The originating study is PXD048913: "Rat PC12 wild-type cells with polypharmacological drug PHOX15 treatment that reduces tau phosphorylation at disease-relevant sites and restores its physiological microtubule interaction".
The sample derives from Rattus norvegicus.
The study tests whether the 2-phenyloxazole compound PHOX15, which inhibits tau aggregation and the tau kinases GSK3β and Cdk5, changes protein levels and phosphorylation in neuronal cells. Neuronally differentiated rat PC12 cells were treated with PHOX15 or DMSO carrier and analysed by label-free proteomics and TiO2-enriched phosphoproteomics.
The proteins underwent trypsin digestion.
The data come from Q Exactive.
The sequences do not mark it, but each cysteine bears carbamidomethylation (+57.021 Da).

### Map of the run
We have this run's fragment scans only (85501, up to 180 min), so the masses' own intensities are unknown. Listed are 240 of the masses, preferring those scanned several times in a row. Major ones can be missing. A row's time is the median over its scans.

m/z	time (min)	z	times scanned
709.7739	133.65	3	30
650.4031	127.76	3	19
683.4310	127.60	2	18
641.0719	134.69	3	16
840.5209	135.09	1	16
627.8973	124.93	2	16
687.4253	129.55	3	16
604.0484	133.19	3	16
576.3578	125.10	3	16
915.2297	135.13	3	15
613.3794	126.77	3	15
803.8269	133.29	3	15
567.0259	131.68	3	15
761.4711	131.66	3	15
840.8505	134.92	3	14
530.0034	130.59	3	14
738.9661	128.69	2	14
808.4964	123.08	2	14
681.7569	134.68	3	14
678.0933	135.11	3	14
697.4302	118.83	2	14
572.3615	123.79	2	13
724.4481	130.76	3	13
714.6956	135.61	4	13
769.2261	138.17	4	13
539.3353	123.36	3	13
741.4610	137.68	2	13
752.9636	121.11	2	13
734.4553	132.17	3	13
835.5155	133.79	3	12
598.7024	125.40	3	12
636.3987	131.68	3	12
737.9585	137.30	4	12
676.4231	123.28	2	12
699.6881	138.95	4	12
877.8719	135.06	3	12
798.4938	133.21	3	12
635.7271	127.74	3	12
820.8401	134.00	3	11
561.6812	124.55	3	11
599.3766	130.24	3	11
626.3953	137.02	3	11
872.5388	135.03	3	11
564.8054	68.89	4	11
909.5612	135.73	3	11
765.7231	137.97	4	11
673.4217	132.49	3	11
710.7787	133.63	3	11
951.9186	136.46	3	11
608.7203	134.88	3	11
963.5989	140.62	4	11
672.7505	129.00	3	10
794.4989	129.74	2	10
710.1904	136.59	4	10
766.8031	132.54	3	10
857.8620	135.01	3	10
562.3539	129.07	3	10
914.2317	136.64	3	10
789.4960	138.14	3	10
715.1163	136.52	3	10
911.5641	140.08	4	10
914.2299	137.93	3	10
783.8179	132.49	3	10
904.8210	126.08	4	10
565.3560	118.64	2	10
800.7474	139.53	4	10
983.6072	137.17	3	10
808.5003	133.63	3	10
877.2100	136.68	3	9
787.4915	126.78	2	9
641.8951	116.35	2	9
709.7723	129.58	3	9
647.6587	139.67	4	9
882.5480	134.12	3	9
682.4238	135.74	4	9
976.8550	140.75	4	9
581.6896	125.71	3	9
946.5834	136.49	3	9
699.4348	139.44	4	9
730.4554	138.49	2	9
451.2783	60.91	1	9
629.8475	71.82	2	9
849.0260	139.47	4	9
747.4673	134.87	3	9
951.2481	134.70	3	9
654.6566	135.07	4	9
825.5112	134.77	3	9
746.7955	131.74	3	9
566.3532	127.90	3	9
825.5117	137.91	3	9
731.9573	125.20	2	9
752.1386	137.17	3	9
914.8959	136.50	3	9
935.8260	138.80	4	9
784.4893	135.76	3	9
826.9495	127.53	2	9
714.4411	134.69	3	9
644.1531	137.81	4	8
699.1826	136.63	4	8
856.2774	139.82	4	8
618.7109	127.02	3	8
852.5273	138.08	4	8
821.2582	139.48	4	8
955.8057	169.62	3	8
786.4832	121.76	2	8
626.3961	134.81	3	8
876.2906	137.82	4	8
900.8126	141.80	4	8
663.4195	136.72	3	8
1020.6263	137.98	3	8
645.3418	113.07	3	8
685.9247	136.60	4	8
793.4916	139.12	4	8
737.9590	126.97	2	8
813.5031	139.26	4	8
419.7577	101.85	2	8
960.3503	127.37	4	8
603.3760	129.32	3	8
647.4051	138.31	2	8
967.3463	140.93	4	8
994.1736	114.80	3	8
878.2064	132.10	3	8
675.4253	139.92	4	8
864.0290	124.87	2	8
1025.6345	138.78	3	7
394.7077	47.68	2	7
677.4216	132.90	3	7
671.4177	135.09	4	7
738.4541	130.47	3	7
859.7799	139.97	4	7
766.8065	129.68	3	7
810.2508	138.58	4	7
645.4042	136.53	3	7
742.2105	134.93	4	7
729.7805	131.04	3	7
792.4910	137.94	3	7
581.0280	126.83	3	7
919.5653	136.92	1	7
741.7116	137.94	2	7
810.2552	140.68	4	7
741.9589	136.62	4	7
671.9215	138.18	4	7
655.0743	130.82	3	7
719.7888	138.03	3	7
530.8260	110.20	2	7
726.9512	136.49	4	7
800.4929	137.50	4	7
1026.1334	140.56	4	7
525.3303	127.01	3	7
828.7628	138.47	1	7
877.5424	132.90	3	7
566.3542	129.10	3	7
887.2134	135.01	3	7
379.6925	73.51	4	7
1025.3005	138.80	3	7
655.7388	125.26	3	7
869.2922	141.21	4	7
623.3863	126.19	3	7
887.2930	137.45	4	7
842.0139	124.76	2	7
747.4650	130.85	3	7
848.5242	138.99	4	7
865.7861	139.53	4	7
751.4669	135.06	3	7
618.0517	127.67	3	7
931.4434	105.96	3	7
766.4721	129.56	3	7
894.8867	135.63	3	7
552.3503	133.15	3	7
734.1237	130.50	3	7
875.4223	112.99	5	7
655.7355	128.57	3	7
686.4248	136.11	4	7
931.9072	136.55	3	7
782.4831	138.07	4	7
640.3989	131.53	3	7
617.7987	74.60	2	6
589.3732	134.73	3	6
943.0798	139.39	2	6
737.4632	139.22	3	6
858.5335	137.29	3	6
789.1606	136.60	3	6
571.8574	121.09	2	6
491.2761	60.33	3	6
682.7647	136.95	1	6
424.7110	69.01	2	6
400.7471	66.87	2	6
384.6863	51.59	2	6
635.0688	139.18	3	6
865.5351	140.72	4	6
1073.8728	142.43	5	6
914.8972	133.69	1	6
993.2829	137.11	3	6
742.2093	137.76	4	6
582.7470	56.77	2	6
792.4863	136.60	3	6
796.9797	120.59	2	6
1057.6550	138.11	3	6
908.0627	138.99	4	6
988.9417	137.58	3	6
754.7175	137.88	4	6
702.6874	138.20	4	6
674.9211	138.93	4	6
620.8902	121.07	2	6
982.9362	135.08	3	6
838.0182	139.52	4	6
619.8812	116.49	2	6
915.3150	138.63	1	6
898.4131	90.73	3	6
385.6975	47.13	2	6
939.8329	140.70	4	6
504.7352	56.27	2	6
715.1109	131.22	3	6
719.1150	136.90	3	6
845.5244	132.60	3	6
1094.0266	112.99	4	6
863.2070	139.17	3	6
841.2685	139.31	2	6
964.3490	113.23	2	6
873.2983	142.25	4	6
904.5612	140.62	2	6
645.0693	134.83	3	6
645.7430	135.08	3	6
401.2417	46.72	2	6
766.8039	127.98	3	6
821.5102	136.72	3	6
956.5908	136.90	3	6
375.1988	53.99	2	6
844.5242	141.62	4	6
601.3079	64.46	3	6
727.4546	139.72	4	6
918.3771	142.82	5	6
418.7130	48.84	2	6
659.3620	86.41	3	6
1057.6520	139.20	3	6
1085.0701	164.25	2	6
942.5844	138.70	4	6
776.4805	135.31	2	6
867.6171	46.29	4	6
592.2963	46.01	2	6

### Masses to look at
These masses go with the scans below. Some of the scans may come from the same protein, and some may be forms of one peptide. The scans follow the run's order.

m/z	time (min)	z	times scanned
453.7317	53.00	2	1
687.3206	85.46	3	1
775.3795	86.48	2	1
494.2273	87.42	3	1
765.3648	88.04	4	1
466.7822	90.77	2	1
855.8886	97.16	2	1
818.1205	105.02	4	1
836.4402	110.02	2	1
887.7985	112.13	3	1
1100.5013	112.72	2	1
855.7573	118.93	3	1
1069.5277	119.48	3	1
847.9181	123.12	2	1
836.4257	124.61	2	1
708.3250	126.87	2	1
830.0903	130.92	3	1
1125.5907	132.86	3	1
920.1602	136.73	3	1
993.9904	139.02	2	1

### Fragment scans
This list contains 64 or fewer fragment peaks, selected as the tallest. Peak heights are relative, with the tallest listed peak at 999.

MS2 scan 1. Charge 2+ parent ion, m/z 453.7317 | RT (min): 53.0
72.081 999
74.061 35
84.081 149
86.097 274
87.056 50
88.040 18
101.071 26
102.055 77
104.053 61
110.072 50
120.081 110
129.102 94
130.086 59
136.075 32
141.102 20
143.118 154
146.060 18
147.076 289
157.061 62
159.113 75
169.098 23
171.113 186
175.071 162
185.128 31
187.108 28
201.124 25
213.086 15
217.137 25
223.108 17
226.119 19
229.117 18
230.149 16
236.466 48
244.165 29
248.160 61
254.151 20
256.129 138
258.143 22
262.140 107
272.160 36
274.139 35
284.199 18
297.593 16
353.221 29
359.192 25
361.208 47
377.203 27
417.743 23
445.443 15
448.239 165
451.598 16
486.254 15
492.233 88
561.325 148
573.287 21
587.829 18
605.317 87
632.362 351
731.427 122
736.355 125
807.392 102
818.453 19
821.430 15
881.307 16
Assignments: [(72.081, "V immonium"), (74.061, "T immonium"), (84.081, "K-NH3 immonium"), (86.097, "L/I immonium"), (88.040, "D immonium"), (102.055, "E immonium"), (104.053, "M immonium"), (129.102, "y1-H2O"), (130.086, "y1-NH3"), (143.118, "a2"), (171.113, "b2"), (201.124, "internal ID-CO"), (229.117, "internal ID"), (230.149, "y2-H2O"), (248.160, "y2"), (359.192, "y3-H2O"), (377.203, "y3"), (492.233, "y4"), (605.317, "y5"), (736.355, "y6"), (807.392, "y7")]
Hits:
1. VAMIDETK 0.99
From: MICOS complex subunit Mic60 (Immt, Q3KR86)
Further peaks fit a co-eluting peptide: SSVALSVDK, charge 2, m/z 453.25; its peaks: b2 175.071, y2 262.140, b3 274.139, y3 361.208, y4 448.239, y5 561.325, y6 632.362, y7 731.427

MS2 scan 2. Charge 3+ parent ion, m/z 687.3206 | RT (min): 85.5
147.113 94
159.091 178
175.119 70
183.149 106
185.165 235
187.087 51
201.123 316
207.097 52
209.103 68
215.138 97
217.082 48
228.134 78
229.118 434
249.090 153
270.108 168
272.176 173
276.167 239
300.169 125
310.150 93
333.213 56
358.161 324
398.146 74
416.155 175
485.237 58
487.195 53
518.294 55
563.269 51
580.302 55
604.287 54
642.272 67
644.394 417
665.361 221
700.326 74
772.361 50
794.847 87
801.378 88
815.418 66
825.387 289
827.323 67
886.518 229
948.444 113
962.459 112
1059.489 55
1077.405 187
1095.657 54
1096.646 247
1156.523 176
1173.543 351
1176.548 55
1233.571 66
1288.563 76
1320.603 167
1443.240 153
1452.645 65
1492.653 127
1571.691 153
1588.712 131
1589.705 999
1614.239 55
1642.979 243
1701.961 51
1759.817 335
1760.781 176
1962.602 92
Assignments: [(147.113, "y1"), (201.123, "a2"), (229.118, "b2"), (270.108, "internal PGD"), (333.213, "y3"), (358.161, "b3"), (563.269, "y5"), (700.326, "y6"), (801.378, "y7"), (948.444, "y8"), (1176.548, "y10"), (1233.571, "y11"), (1320.603, "y12"), (1492.653, "y14"), (1571.691, "y15-H2O"), (1589.705, "y15")]
Hits:
1. VEELPGDSGVEFTHDDSVK 0.99
From: F-box protein 2 (Fbxo2, A0A8I6A9Y7)

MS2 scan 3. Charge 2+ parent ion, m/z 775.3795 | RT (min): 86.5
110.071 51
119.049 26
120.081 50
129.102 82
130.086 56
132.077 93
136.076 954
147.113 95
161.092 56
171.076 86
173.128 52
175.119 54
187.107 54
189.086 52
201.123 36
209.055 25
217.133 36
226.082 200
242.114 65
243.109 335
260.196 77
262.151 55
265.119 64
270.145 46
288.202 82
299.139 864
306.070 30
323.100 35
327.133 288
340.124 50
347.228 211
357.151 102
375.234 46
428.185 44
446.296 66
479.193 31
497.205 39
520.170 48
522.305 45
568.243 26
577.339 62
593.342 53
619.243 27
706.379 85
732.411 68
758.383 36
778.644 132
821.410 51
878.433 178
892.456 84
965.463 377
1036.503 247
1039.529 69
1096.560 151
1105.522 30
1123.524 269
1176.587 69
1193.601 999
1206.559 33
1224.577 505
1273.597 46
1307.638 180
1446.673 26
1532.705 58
Assignments: [(120.081, "F immonium"), (175.119, "y1"), (226.082, "b2-NH3"), (243.109, "b2"), (262.151, "y2"), (340.124, "b3-NH3"), (357.151, "b3"), (375.234, "y3"), (522.305, "y4"), (593.342, "y5"), (892.456, "y8"), (1039.529, "y9"), (1096.560, "y10"), (1176.587, "y11-NH3"), (1193.601, "y11"), (1307.638, "y12")]
Hits:
1. NQNPGFNNAAFISR 0.99
From: GDP-Man:Man(3)GlcNAc(2)-PP-Dol alpha-1,2-mannosyltransferase (Alg11, A6IW88)
Further peaks fit a co-eluting peptide: YYTSASGDEMVSLK, charge 2, m/z 775.85; its peaks: y1 147.113, y2 260.196, b2 327.133, y3 347.228, y4 446.296, y5 577.339, y6 706.379, y7 821.410, y8 878.433, y9 965.463, y10 1036.503, y11 1123.524, y12 1224.577

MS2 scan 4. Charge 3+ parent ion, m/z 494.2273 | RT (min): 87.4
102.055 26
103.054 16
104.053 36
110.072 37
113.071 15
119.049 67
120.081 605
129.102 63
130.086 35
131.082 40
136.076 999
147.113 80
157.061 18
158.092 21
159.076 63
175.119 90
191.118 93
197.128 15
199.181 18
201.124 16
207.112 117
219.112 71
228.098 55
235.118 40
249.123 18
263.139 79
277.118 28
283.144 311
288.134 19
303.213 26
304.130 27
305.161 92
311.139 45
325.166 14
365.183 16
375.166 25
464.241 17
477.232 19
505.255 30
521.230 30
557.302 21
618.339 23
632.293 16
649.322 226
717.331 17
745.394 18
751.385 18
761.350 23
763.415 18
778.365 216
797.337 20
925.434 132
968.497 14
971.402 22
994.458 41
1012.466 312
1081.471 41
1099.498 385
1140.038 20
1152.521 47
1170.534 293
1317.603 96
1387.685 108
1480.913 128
Assignments: [(102.055, "E immonium"), (120.081, "F immonium"), (129.102, "y1-H2O"), (130.086, "y1-NH3"), (131.082, "internal AS-CO"), (136.076, "Y immonium"), (147.113, "y1"), (159.076, "internal AS"), (191.118, "internal FA-CO"), (219.112, "internal FA"), (249.123, "internal FE-CO"), (277.118, "internal FE"), (283.144, "a2"), (303.213, "y2"), (311.139, "b2"), (325.166, "y4++"), (632.293, "y4-NH3"), (649.322, "y4"), (778.365, "y5"), (925.434, "y6"), (994.458, "y7-H2O"), (1012.466, "y7"), (1099.498, "y8"), (1152.521, "y9-H2O"), (1170.534, "y9"), (1317.603, "y10")]
Hits:
1. YFASSFEWCRK 0.99
From: F-box protein 2 (Fbxo2, A0A8I6A9Y7)

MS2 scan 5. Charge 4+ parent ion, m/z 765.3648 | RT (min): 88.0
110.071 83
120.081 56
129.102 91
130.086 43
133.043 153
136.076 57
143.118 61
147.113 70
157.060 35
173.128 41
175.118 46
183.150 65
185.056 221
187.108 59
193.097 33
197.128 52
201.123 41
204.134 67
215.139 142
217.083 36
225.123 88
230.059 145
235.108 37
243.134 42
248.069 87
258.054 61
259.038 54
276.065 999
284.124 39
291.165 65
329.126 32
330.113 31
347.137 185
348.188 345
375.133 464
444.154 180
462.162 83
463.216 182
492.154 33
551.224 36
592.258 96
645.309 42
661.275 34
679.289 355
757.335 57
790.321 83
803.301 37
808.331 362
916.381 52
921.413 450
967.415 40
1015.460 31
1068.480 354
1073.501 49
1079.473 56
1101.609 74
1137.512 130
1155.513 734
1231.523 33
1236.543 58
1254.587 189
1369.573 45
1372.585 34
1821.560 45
Assignments: [(110.071, "H immonium"), (133.043, "C(cam) immonium"), (136.076, "Y immonium"), (175.118, "y1"), (215.139, "a2"), (225.123, "b2-H2O"), (243.134, "b2"), (551.224, "y4"), (803.301, "y6"), (916.381, "y7"), (1015.460, "y8"), (1137.512, "y19++"), (1254.587, "b23++"), (1372.585, "y11")]
Hits:
1. ELGLGDTVESLNAHHIHGYVIHDCESR 0.90
From: Squalene monooxygenase (Sqle, P52020)
Further peaks fit a co-eluting peptide: CDVSFLESEDGSGK, charge 2, m/z 765.32; its peaks: y1 147.113, y2 204.134, b2 276.065, y3 291.165, b3 375.133, b4 462.162, y8 808.331, y9 921.413, y10 1068.480, y11 1155.513

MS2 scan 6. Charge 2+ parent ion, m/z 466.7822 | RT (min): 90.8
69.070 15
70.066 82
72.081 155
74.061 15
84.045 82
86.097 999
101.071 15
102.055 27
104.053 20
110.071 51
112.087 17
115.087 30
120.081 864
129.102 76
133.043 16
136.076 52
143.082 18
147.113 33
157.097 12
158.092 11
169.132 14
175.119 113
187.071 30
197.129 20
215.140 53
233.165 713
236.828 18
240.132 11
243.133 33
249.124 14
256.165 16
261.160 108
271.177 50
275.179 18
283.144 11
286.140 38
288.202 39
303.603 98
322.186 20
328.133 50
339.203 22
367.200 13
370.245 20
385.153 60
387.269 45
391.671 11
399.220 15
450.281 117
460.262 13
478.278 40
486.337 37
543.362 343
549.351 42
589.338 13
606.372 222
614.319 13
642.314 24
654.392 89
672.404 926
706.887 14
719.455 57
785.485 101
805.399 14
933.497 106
Assignments: [(72.081, "V immonium"), (84.045, "E-H2O immonium"), (86.097, "L/I immonium"), (102.055, "E immonium"), (112.087, "R-NH3 immonium"), (120.081, "F immonium"), (129.102, "internal GV-CO"), (157.097, "internal GV"), (158.092, "y1-NH3"), (175.119, "y1"), (187.071, "internal EG"), (215.140, "internal IE-CO"), (233.165, "a2"), (243.133, "internal IE"), (256.165, "internal GVV"), (261.160, "b2"), (271.177, "y2-NH3"), (286.140, "internal EGV"), (288.202, "y2"), (370.245, "y3-NH3"), (387.269, "y3"), (399.220, "internal IEGV"), (486.337, "y4"), (543.362, "y5"), (654.392, "y6-H2O"), (672.404, "y6"), (785.485, "y7")]
Hits:
1. FIEGVVLR 0.99
From: Squalene monooxygenase (Sqle, P52020)

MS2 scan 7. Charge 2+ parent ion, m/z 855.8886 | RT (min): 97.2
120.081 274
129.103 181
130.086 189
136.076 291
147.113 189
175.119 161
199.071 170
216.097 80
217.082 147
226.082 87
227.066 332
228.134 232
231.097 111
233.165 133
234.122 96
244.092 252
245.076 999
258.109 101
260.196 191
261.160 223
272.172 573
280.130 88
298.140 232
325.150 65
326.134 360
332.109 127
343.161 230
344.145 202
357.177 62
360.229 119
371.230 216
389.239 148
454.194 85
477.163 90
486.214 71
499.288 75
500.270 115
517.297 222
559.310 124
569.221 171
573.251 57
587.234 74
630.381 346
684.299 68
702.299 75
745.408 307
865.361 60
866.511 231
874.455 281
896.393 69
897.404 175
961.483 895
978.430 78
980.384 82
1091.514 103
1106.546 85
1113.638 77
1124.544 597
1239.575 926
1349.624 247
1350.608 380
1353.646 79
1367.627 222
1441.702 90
Assignments: [(129.103, "y1-H2O"), (130.086, "y1-NH3"), (136.076, "Y immonium"), (147.113, "y1"), (216.097, "internal QD-CO"), (217.082, "a2"), (227.066, "b2-H2O"), (228.134, "internal VQ"), (244.092, "internal QD"), (245.076, "b2"), (258.109, "internal QE"), (260.196, "y2"), (326.134, "b3-H2O"), (332.109, "internal SED"), (343.161, "internal DVQ"), (344.145, "b3"), (357.177, "internal DLQ"), (371.230, "y3-H2O"), (389.239, "y3"), (454.194, "b4-H2O"), (499.288, "y4-H2O"), (500.270, "y4-NH3"), (517.297, "y4"), (569.221, "b5-H2O"), (587.234, "b5"), (630.381, "y5"), (745.408, "y6"), (874.455, "y7"), (961.483, "y8"), (1106.546, "y9-H2O"), (1124.544, "y9"), (1239.575, "y10"), (1349.624, "y11-H2O"), (1350.608, "y11-NH3"), (1367.627, "y11")]
Hits:
1. EDVQDYSEDLQEIK 0.99
From: Mitochondrial proton/calcium exchanger protein (Letm1, Q5XIN6)

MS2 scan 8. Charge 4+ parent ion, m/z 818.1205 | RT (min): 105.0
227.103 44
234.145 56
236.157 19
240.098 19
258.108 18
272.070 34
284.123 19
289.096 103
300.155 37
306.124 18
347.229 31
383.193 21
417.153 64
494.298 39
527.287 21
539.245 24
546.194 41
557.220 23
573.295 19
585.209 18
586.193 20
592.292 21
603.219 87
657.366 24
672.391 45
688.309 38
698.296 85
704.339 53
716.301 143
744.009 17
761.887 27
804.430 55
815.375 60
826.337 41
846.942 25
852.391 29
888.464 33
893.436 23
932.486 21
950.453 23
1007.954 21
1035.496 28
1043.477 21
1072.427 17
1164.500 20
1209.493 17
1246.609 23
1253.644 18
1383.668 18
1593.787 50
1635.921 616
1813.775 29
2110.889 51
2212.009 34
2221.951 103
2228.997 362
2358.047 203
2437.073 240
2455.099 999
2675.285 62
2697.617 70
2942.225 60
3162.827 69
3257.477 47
Assignments: [(227.103, "internal PE"), (234.145, "y2"), (240.098, "internal QE-H2O"), (258.108, "internal QE"), (272.070, "b2-NH3"), (284.123, "internal PEG"), (289.096, "b2"), (300.155, "internal EGL"), (347.229, "y3"), (383.193, "internal VPEG"), (417.153, "b3"), (494.298, "y4"), (546.194, "b4"), (557.220, "internal PEGSAD"), (585.209, "b5-H2O"), (586.193, "b5-NH3"), (603.219, "b5"), (657.366, "y5"), (688.309, "a6"), (698.296, "b6-H2O"), (716.301, "b6"), (804.430, "y6"), (815.375, "b7"), (932.486, "y7"), (1383.668, "y10"), (2228.997, "y18"), (2358.047, "y19"), (2437.073, "y20-H2O"), (2455.099, "y20")]
Hits:
1. CQQEGLVPEGSADDERDHWQQFYFLSK 0.99
From: F-box protein 2 (Fbxo2, A0A8I6A9Y7)

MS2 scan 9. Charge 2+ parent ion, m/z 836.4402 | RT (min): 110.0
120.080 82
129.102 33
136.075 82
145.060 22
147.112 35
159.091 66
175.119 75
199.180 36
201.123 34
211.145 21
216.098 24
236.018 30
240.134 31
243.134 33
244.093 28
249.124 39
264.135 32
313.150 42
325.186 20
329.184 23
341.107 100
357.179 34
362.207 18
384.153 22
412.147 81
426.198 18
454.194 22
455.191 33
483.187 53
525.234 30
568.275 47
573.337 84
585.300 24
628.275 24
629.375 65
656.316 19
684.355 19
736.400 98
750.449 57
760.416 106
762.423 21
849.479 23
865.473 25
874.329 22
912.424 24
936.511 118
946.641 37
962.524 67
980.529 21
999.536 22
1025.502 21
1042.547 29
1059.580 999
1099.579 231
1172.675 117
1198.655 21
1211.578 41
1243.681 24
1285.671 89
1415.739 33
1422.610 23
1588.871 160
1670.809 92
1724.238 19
Assignments: [(136.075, "Y immonium"), (145.060, "b2"), (175.119, "y1"), (240.134, "b3-H2O"), (573.337, "y5"), (736.400, "y6"), (849.479, "y7"), (936.511, "y8"), (1099.579, "y9"), (1198.655, "y10"), (1285.671, "y11")]
Hits:
1. GSLESVYSLYPTLSR 0.90
From: Serine-protein kinase ATM (Atm, A0ABK0LQX5)

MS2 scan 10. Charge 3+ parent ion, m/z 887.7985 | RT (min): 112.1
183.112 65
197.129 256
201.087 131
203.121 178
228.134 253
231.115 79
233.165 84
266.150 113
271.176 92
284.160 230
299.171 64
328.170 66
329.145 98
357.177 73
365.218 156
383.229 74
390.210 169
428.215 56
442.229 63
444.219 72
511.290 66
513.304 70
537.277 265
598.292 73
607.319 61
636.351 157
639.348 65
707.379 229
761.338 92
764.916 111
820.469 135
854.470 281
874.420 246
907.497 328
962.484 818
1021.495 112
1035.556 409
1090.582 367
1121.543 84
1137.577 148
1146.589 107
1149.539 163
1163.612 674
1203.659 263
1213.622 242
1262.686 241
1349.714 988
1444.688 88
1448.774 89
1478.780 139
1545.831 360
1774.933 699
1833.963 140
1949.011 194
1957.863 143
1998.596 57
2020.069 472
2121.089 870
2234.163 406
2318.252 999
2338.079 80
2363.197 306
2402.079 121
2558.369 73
Assignments: [(228.134, "b3"), (271.176, "a4"), (299.171, "b4"), (329.145, "internal GAAE"), (428.215, "b5"), (537.277, "y9-NH3++"), (962.484, "y8"), (1090.582, "y9"), (1203.659, "y10"), (1478.780, "y12"), (1833.963, "y15"), (1949.011, "y16"), (2020.069, "y17"), (2121.089, "y18"), (2234.163, "y19"), (2363.197, "y20")]
Hits:
1. VGAAELTADQNLQFIKPFCQIAAR 0.90
From: Ribosomal RNA processing 1 (Rrp1, Q5M9F3)
Further peaks fit a co-eluting peptide: FRCPEALFQPSFLGM[Oxidation]ESCGIHETTFNSIMK, charge 4, m/z 888.41; its peaks: b6 761.338, b7 874.420, b8 1021.495, y21 2402.079

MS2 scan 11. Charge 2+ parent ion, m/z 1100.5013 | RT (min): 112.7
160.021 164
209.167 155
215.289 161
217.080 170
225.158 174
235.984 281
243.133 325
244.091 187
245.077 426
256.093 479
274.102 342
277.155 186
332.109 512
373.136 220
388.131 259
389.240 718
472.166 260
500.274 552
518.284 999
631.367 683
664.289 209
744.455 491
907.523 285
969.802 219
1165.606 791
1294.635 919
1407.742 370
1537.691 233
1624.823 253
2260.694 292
Assignments: [(243.133, "internal EL"), (245.077, "internal DE"), (256.093, "b3-H2O"), (274.102, "b3"), (277.155, "internal YL"), (332.109, "internal SDE"), (389.240, "y3"), (472.166, "b5-H2O"), (500.274, "y4-H2O"), (518.284, "y4"), (631.367, "y5"), (744.455, "y6"), (907.523, "y7"), (1165.606, "y9"), (1294.635, "y10"), (1407.742, "y11")]
Hits:
1. ASDESSSELEEEYLIELEK 0.99
From: Tetratricopeptide repeat domain 1 (Ttc1, A0ABK0LFF9)

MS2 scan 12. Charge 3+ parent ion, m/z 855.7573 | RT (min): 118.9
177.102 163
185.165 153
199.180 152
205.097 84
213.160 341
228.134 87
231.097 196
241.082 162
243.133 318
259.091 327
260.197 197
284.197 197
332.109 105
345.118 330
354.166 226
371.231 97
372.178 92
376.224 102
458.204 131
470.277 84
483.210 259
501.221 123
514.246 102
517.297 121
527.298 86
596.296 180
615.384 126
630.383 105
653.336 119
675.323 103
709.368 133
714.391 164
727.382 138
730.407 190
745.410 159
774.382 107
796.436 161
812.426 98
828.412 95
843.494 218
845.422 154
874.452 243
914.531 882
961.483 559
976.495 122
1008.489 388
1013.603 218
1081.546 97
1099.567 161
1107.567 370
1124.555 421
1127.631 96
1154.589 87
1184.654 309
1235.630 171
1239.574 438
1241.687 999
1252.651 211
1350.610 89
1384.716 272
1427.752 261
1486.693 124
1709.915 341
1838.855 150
Against scan 7, this peptide measures about 854.49 Da heavier. The peaks in common include that scan's y2, y4, y5, y6, y7, y8, y9 and y10. Shifted by that mass: scan 7's b2 to 1099.567 (b9 here).
Assignments: [(231.097, "a2"), (241.082, "b2-H2O"), (259.091, "b2"), (260.197, "y2"), (332.109, "internal SED"), (354.166, "b3-H2O"), (371.231, "y3-H2O"), (372.178, "b3"), (483.210, "b4-H2O"), (501.221, "b4"), (517.297, "y4"), (596.296, "b5-H2O"), (630.383, "y5"), (675.323, "y11-H2O++"), (709.368, "b6-H2O"), (727.382, "b6"), (745.410, "y6"), (874.452, "y7"), (961.483, "y8"), (976.495, "y16++"), (1081.546, "b9-H2O"), (1099.567, "b9"), (1124.555, "y9"), (1239.574, "y10"), (1350.610, "y11-NH3"), (1838.855, "y15")]
Hits:
1. EELELLKEDVQDYSEDLQEIK 0.99
From: Mitochondrial proton/calcium exchanger protein (Letm1, Q5XIN6)
Further peaks fit a co-eluting peptide: LGIWGGNVALDNLQIK, charge 2, m/z 855.98; its peaks: b3 284.197, b4 470.277, b5 527.298, y5 615.384, y6 730.407, y7 843.494, y8 914.531, y9 1013.603, y12 1241.687

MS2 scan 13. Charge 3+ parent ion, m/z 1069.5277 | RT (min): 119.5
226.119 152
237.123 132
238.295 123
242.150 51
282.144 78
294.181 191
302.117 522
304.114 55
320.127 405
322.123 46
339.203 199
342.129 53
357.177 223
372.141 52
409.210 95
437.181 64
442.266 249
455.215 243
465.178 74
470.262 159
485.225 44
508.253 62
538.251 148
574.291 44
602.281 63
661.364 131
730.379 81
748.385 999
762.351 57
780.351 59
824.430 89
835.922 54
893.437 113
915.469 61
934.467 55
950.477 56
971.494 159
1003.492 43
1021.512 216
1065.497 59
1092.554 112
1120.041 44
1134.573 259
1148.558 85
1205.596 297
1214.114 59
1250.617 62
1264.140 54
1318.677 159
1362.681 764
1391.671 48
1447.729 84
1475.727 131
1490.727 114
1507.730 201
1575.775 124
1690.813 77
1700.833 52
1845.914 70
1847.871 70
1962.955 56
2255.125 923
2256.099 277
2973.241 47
Assignments: [(294.181, "y2"), (302.117, "b3-H2O"), (320.127, "b3"), (342.129, "internal PED"), (357.177, "internal PTTG"), (409.210, "y3"), (455.215, "internal IPED"), (465.178, "b4-H2O"), (470.262, "internal PTTGI"), (538.251, "y4"), (602.281, "internal PLEDF"), (730.379, "y6-H2O"), (748.385, "y6"), (1021.512, "y9"), (1092.554, "y10"), (1362.681, "y13"), (2255.125, "y21")]
Hits:
1. SMTYPTTGIPEDTLSHIGNVASSVPLEDFK 0.90
From: 2-oxoglutarate dehydrogenase-like, mitochondrial (Ogdhl, D3ZQD3)

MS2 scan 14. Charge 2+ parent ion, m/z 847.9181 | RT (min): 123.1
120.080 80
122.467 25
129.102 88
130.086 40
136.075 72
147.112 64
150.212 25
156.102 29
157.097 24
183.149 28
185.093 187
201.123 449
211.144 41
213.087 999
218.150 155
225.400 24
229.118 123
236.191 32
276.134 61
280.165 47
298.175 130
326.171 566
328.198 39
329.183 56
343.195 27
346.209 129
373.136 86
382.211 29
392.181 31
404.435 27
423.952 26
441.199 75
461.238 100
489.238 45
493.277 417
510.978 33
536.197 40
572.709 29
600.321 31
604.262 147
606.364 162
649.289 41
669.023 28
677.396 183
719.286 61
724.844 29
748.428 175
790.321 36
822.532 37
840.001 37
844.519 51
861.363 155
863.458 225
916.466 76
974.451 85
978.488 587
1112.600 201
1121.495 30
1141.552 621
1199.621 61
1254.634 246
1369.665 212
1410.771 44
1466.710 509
Assignments: [(120.080, "F immonium"), (129.102, "y1-H2O"), (130.086, "y1-NH3"), (136.075, "Y immonium"), (147.112, "y1"), (183.149, "internal IP-CO"), (185.093, "internal PD-CO"), (201.123, "a2"), (211.144, "internal IP"), (213.087, "internal PD"), (218.150, "y2"), (229.118, "b2"), (276.134, "internal FQ"), (298.175, "a3"), (326.171, "b3"), (328.198, "y3-H2O"), (329.183, "y3-NH3"), (346.209, "y3"), (373.136, "internal DDAA"), (392.181, "internal DLY"), (441.199, "b4"), (493.277, "y4"), (604.262, "internal PDLYD"), (606.364, "y5"), (677.396, "y6"), (719.286, "internal PDLYDD"), (748.428, "y7"), (863.458, "y8"), (978.488, "y9"), (1141.552, "y10"), (1254.634, "y11"), (1369.665, "y12"), (1466.710, "y13")]
Hits:
1. DIPDLYDDAAIFQAK 0.99
From: Squalene monooxygenase (Sqle, P52020)

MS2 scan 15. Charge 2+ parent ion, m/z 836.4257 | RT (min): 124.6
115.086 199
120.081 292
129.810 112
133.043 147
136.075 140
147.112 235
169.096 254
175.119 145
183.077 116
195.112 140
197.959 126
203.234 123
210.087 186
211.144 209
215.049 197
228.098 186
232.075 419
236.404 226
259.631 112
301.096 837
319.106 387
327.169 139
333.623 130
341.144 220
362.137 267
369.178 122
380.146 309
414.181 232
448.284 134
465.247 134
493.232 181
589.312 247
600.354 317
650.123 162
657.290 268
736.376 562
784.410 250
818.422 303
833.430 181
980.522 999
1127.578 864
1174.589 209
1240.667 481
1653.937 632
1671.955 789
Assignments: [(120.081, "F immonium"), (133.043, "C(cam) immonium"), (136.075, "Y immonium"), (147.112, "y1"), (232.075, "b2"), (301.096, "b3-H2O"), (319.106, "b3"), (362.137, "internal YSE-H2O"), (380.146, "internal YSE"), (414.181, "b4-H2O"), (493.232, "internal IYSE"), (657.290, "y5"), (1127.578, "y9"), (1240.667, "y10")]
Hits:
1. ACSIIFPLIYSEMK 0.99
From: Squalene monooxygenase (Sqle, P52020)

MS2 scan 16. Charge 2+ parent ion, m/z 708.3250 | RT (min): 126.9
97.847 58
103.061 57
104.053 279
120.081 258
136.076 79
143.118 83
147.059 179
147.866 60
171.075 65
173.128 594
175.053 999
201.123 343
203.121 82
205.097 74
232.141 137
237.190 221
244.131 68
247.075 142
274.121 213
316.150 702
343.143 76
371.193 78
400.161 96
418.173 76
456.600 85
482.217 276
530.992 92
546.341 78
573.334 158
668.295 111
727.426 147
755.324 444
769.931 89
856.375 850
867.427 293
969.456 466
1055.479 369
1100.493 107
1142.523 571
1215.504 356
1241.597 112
Assignments: [(104.053, "M immonium"), (120.081, "F immonium"), (173.128, "a2"), (201.123, "b2"), (247.075, "internal DM"), (316.150, "b3"), (482.217, "y3"), (668.295, "y4"), (755.324, "y5"), (856.375, "y6"), (969.456, "y7"), (1100.493, "y8")]
Hits:
1. SLDMLTSWFCR 0.99
From: Torsin-3A (Tor3a, Q5M936)

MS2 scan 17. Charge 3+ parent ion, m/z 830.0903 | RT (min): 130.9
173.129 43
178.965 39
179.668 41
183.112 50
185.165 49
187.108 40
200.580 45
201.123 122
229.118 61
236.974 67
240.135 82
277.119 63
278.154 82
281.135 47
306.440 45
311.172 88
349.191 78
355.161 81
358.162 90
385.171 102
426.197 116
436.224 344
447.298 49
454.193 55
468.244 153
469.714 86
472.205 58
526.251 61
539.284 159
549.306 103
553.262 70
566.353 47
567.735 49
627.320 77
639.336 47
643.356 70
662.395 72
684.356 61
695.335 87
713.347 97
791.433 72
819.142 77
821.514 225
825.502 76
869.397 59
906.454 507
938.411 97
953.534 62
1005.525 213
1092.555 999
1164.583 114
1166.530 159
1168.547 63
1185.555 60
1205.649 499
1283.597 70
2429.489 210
Assignments: [(187.108, "internal SV"), (201.123, "a2"), (229.118, "b2"), (240.135, "internal PAA"), (278.154, "y2"), (311.172, "internal PAAA"), (349.191, "y3"), (355.161, "internal DPAA"), (358.162, "internal DEL"), (385.171, "internal PTGE"), (436.224, "y4"), (468.244, "b5"), (472.205, "internal PTGES"), (539.284, "b6"), (549.306, "y5"), (662.395, "y6"), (695.335, "b8-H2O"), (713.347, "b8"), (791.433, "y7"), (906.454, "y8"), (1005.525, "y9"), (1092.555, "y10"), (1166.530, "b13-H2O"), (1205.649, "y11"), (1283.597, "b14")]
Hits:
1. LDPAAASSPTGESVISVDELISAMK 0.99
From: Mitochondrial proton/calcium exchanger protein (Letm1, Q5XIN6)

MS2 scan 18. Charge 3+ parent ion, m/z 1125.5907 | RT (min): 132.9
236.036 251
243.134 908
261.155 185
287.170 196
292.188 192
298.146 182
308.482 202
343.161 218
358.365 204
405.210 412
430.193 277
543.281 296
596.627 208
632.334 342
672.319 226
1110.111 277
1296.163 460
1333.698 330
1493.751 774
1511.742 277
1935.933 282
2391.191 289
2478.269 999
Assignments: [(243.134, "b2"), (261.155, "y2"), (343.161, "internal DNI"), (405.210, "y4"), (430.193, "internal LSDN"), (632.334, "y6"), (672.319, "b6"), (1333.698, "y12"), (1493.751, "y13")]
Hits:
1. LELSDNIISGGLEVLAEKCPNLTYLNLSGNK 0.60
From: Acidic leucine-rich nuclear phosphoprotein 32 family member E (Anp32e, Q5XIE0), if the peptide is right

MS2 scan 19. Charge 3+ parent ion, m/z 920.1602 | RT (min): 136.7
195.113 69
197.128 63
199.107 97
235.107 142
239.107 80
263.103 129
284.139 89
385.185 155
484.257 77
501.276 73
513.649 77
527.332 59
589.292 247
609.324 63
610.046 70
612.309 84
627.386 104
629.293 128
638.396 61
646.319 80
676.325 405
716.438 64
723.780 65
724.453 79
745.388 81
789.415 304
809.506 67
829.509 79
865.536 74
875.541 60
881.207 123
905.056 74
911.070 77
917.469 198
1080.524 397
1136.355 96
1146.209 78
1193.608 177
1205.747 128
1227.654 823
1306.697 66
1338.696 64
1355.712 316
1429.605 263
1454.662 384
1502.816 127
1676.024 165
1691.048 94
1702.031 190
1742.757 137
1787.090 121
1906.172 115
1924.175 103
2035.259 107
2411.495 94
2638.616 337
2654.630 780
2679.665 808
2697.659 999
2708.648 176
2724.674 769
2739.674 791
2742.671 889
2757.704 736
Assignments: [(589.292, "y5"), (629.293, "b6-NH3"), (646.319, "b6"), (676.325, "y6"), (745.388, "b7"), (789.415, "y7"), (917.469, "y8"), (1080.524, "y9"), (1193.608, "y10"), (1306.697, "y11"), (1502.816, "y13")]
Hits:
1. ANFAELVLVDPSPVLIYQISPSETR 0.90
From: Squalene monooxygenase (Sqle, P52020)
Further peaks fit a co-eluting peptide: TPWVQPLLMDLSPWR, charge 2, m/z 919.99; its peaks: b2 199.107, b3 385.185, b4 484.257, b5 612.309, y10 1227.654, y11 1355.712

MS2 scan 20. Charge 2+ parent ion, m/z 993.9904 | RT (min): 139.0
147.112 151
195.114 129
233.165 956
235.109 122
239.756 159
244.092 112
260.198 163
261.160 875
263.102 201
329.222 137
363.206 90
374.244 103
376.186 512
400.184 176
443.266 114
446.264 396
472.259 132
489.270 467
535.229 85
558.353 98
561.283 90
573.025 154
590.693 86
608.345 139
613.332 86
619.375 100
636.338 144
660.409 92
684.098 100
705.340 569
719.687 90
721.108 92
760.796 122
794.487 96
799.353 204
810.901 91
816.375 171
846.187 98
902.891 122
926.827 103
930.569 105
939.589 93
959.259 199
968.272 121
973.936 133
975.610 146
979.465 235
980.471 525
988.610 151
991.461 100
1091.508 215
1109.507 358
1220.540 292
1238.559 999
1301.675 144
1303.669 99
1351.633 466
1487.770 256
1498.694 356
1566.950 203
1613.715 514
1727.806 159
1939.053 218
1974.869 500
Assignments: [(147.112, "y1"), (233.165, "a2"), (235.109, "internal DF-CO"), (260.198, "y2"), (261.160, "b2"), (263.102, "internal DF"), (374.244, "b3"), (376.186, "internal FLD"), (446.264, "y4"), (489.270, "b4"), (561.283, "y5"), (608.345, "a5"), (636.338, "b5"), (705.340, "y7"), (816.375, "y8-NH3"), (980.471, "y9"), (1091.508, "y10-H2O"), (1109.507, "y10"), (1220.540, "y11-H2O"), (1238.559, "y11"), (1351.633, "y12"), (1498.694, "y13"), (1613.715, "y14"), (1727.806, "b15")]
Hits:
1. LFLDFLEEFQGSDGEIK 0.99
From: DNA replication licensing factor MCM6 (Mcm6, B2RYL5)

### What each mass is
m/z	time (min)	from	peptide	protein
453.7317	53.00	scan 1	VAMIDETK	Immt
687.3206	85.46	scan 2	VEELPGDSGVEFTHDDSVK	Fbxo2
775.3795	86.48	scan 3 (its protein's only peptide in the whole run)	NQNPGFNNAAFISR	Alg11 (rests on one peptide)
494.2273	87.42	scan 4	YFASSFEWCRK	Fbxo2
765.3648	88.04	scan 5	ELGLGDTVESLNAHHIHGYVIHDCESR	Sqle
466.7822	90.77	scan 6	FIEGVVLR	Sqle
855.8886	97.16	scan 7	EDVQDYSEDLQEIK	Letm1
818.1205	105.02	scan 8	CQQEGLVPEGSADDERDHWQQFYFLSK	Fbxo2
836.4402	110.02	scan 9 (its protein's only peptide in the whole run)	GSLESVYSLYPTLSR	Atm (rests on one peptide)
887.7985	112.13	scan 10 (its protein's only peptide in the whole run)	VGAAELTADQNLQFIKPFCQIAAR	Rrp1 (rests on one peptide)
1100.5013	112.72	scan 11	ASDESSSELEEEYLIELEK	Ttc1
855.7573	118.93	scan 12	EELELLKEDVQDYSEDLQEIK	Letm1
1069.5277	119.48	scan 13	SMTYPTTGIPEDTLSHIGNVASSVPLEDFK	Ogdhl
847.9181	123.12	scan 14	DIPDLYDDAAIFQAK	Sqle
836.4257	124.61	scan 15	ACSIIFPLIYSEMK	Sqle
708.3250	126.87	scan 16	SLDMLTSWFCR	Tor3a
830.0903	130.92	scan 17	LDPAAASSPTGESVISVDELISAMK	Letm1
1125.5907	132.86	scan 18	LELSDNIISGGLEVLAEKCPNLTYLNLSGNK (uncertain)	Anp32e, if the peptide is right
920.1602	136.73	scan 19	ANFAELVLVDPSPVLIYQISPSETR	Sqle
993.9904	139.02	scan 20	LFLDFLEEFQGSDGEIK	Mcm6

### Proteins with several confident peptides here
- Scans 2, 4 and 8: 3 peptides of F-box protein 2 (Fbxo2, A0A8I6A9Y7). These scans cover residues 192-218, 248-266 and 268-278 of its 393 residues.
- Scans 5, 6, 14, 15 and 19: 5 peptides of Squalene monooxygenase (Sqle, P52020). These scans cover residues 176-202, 244-251, 318-342, 436-450 and 556-569 of its 573 residues.
- Scans 7, 12 and 17: 3 peptides of Mitochondrial proton/calcium exchanger protein (Letm1, Q5XIN6). These scans cover residues 566-586 and 634-658 of its 739 residues.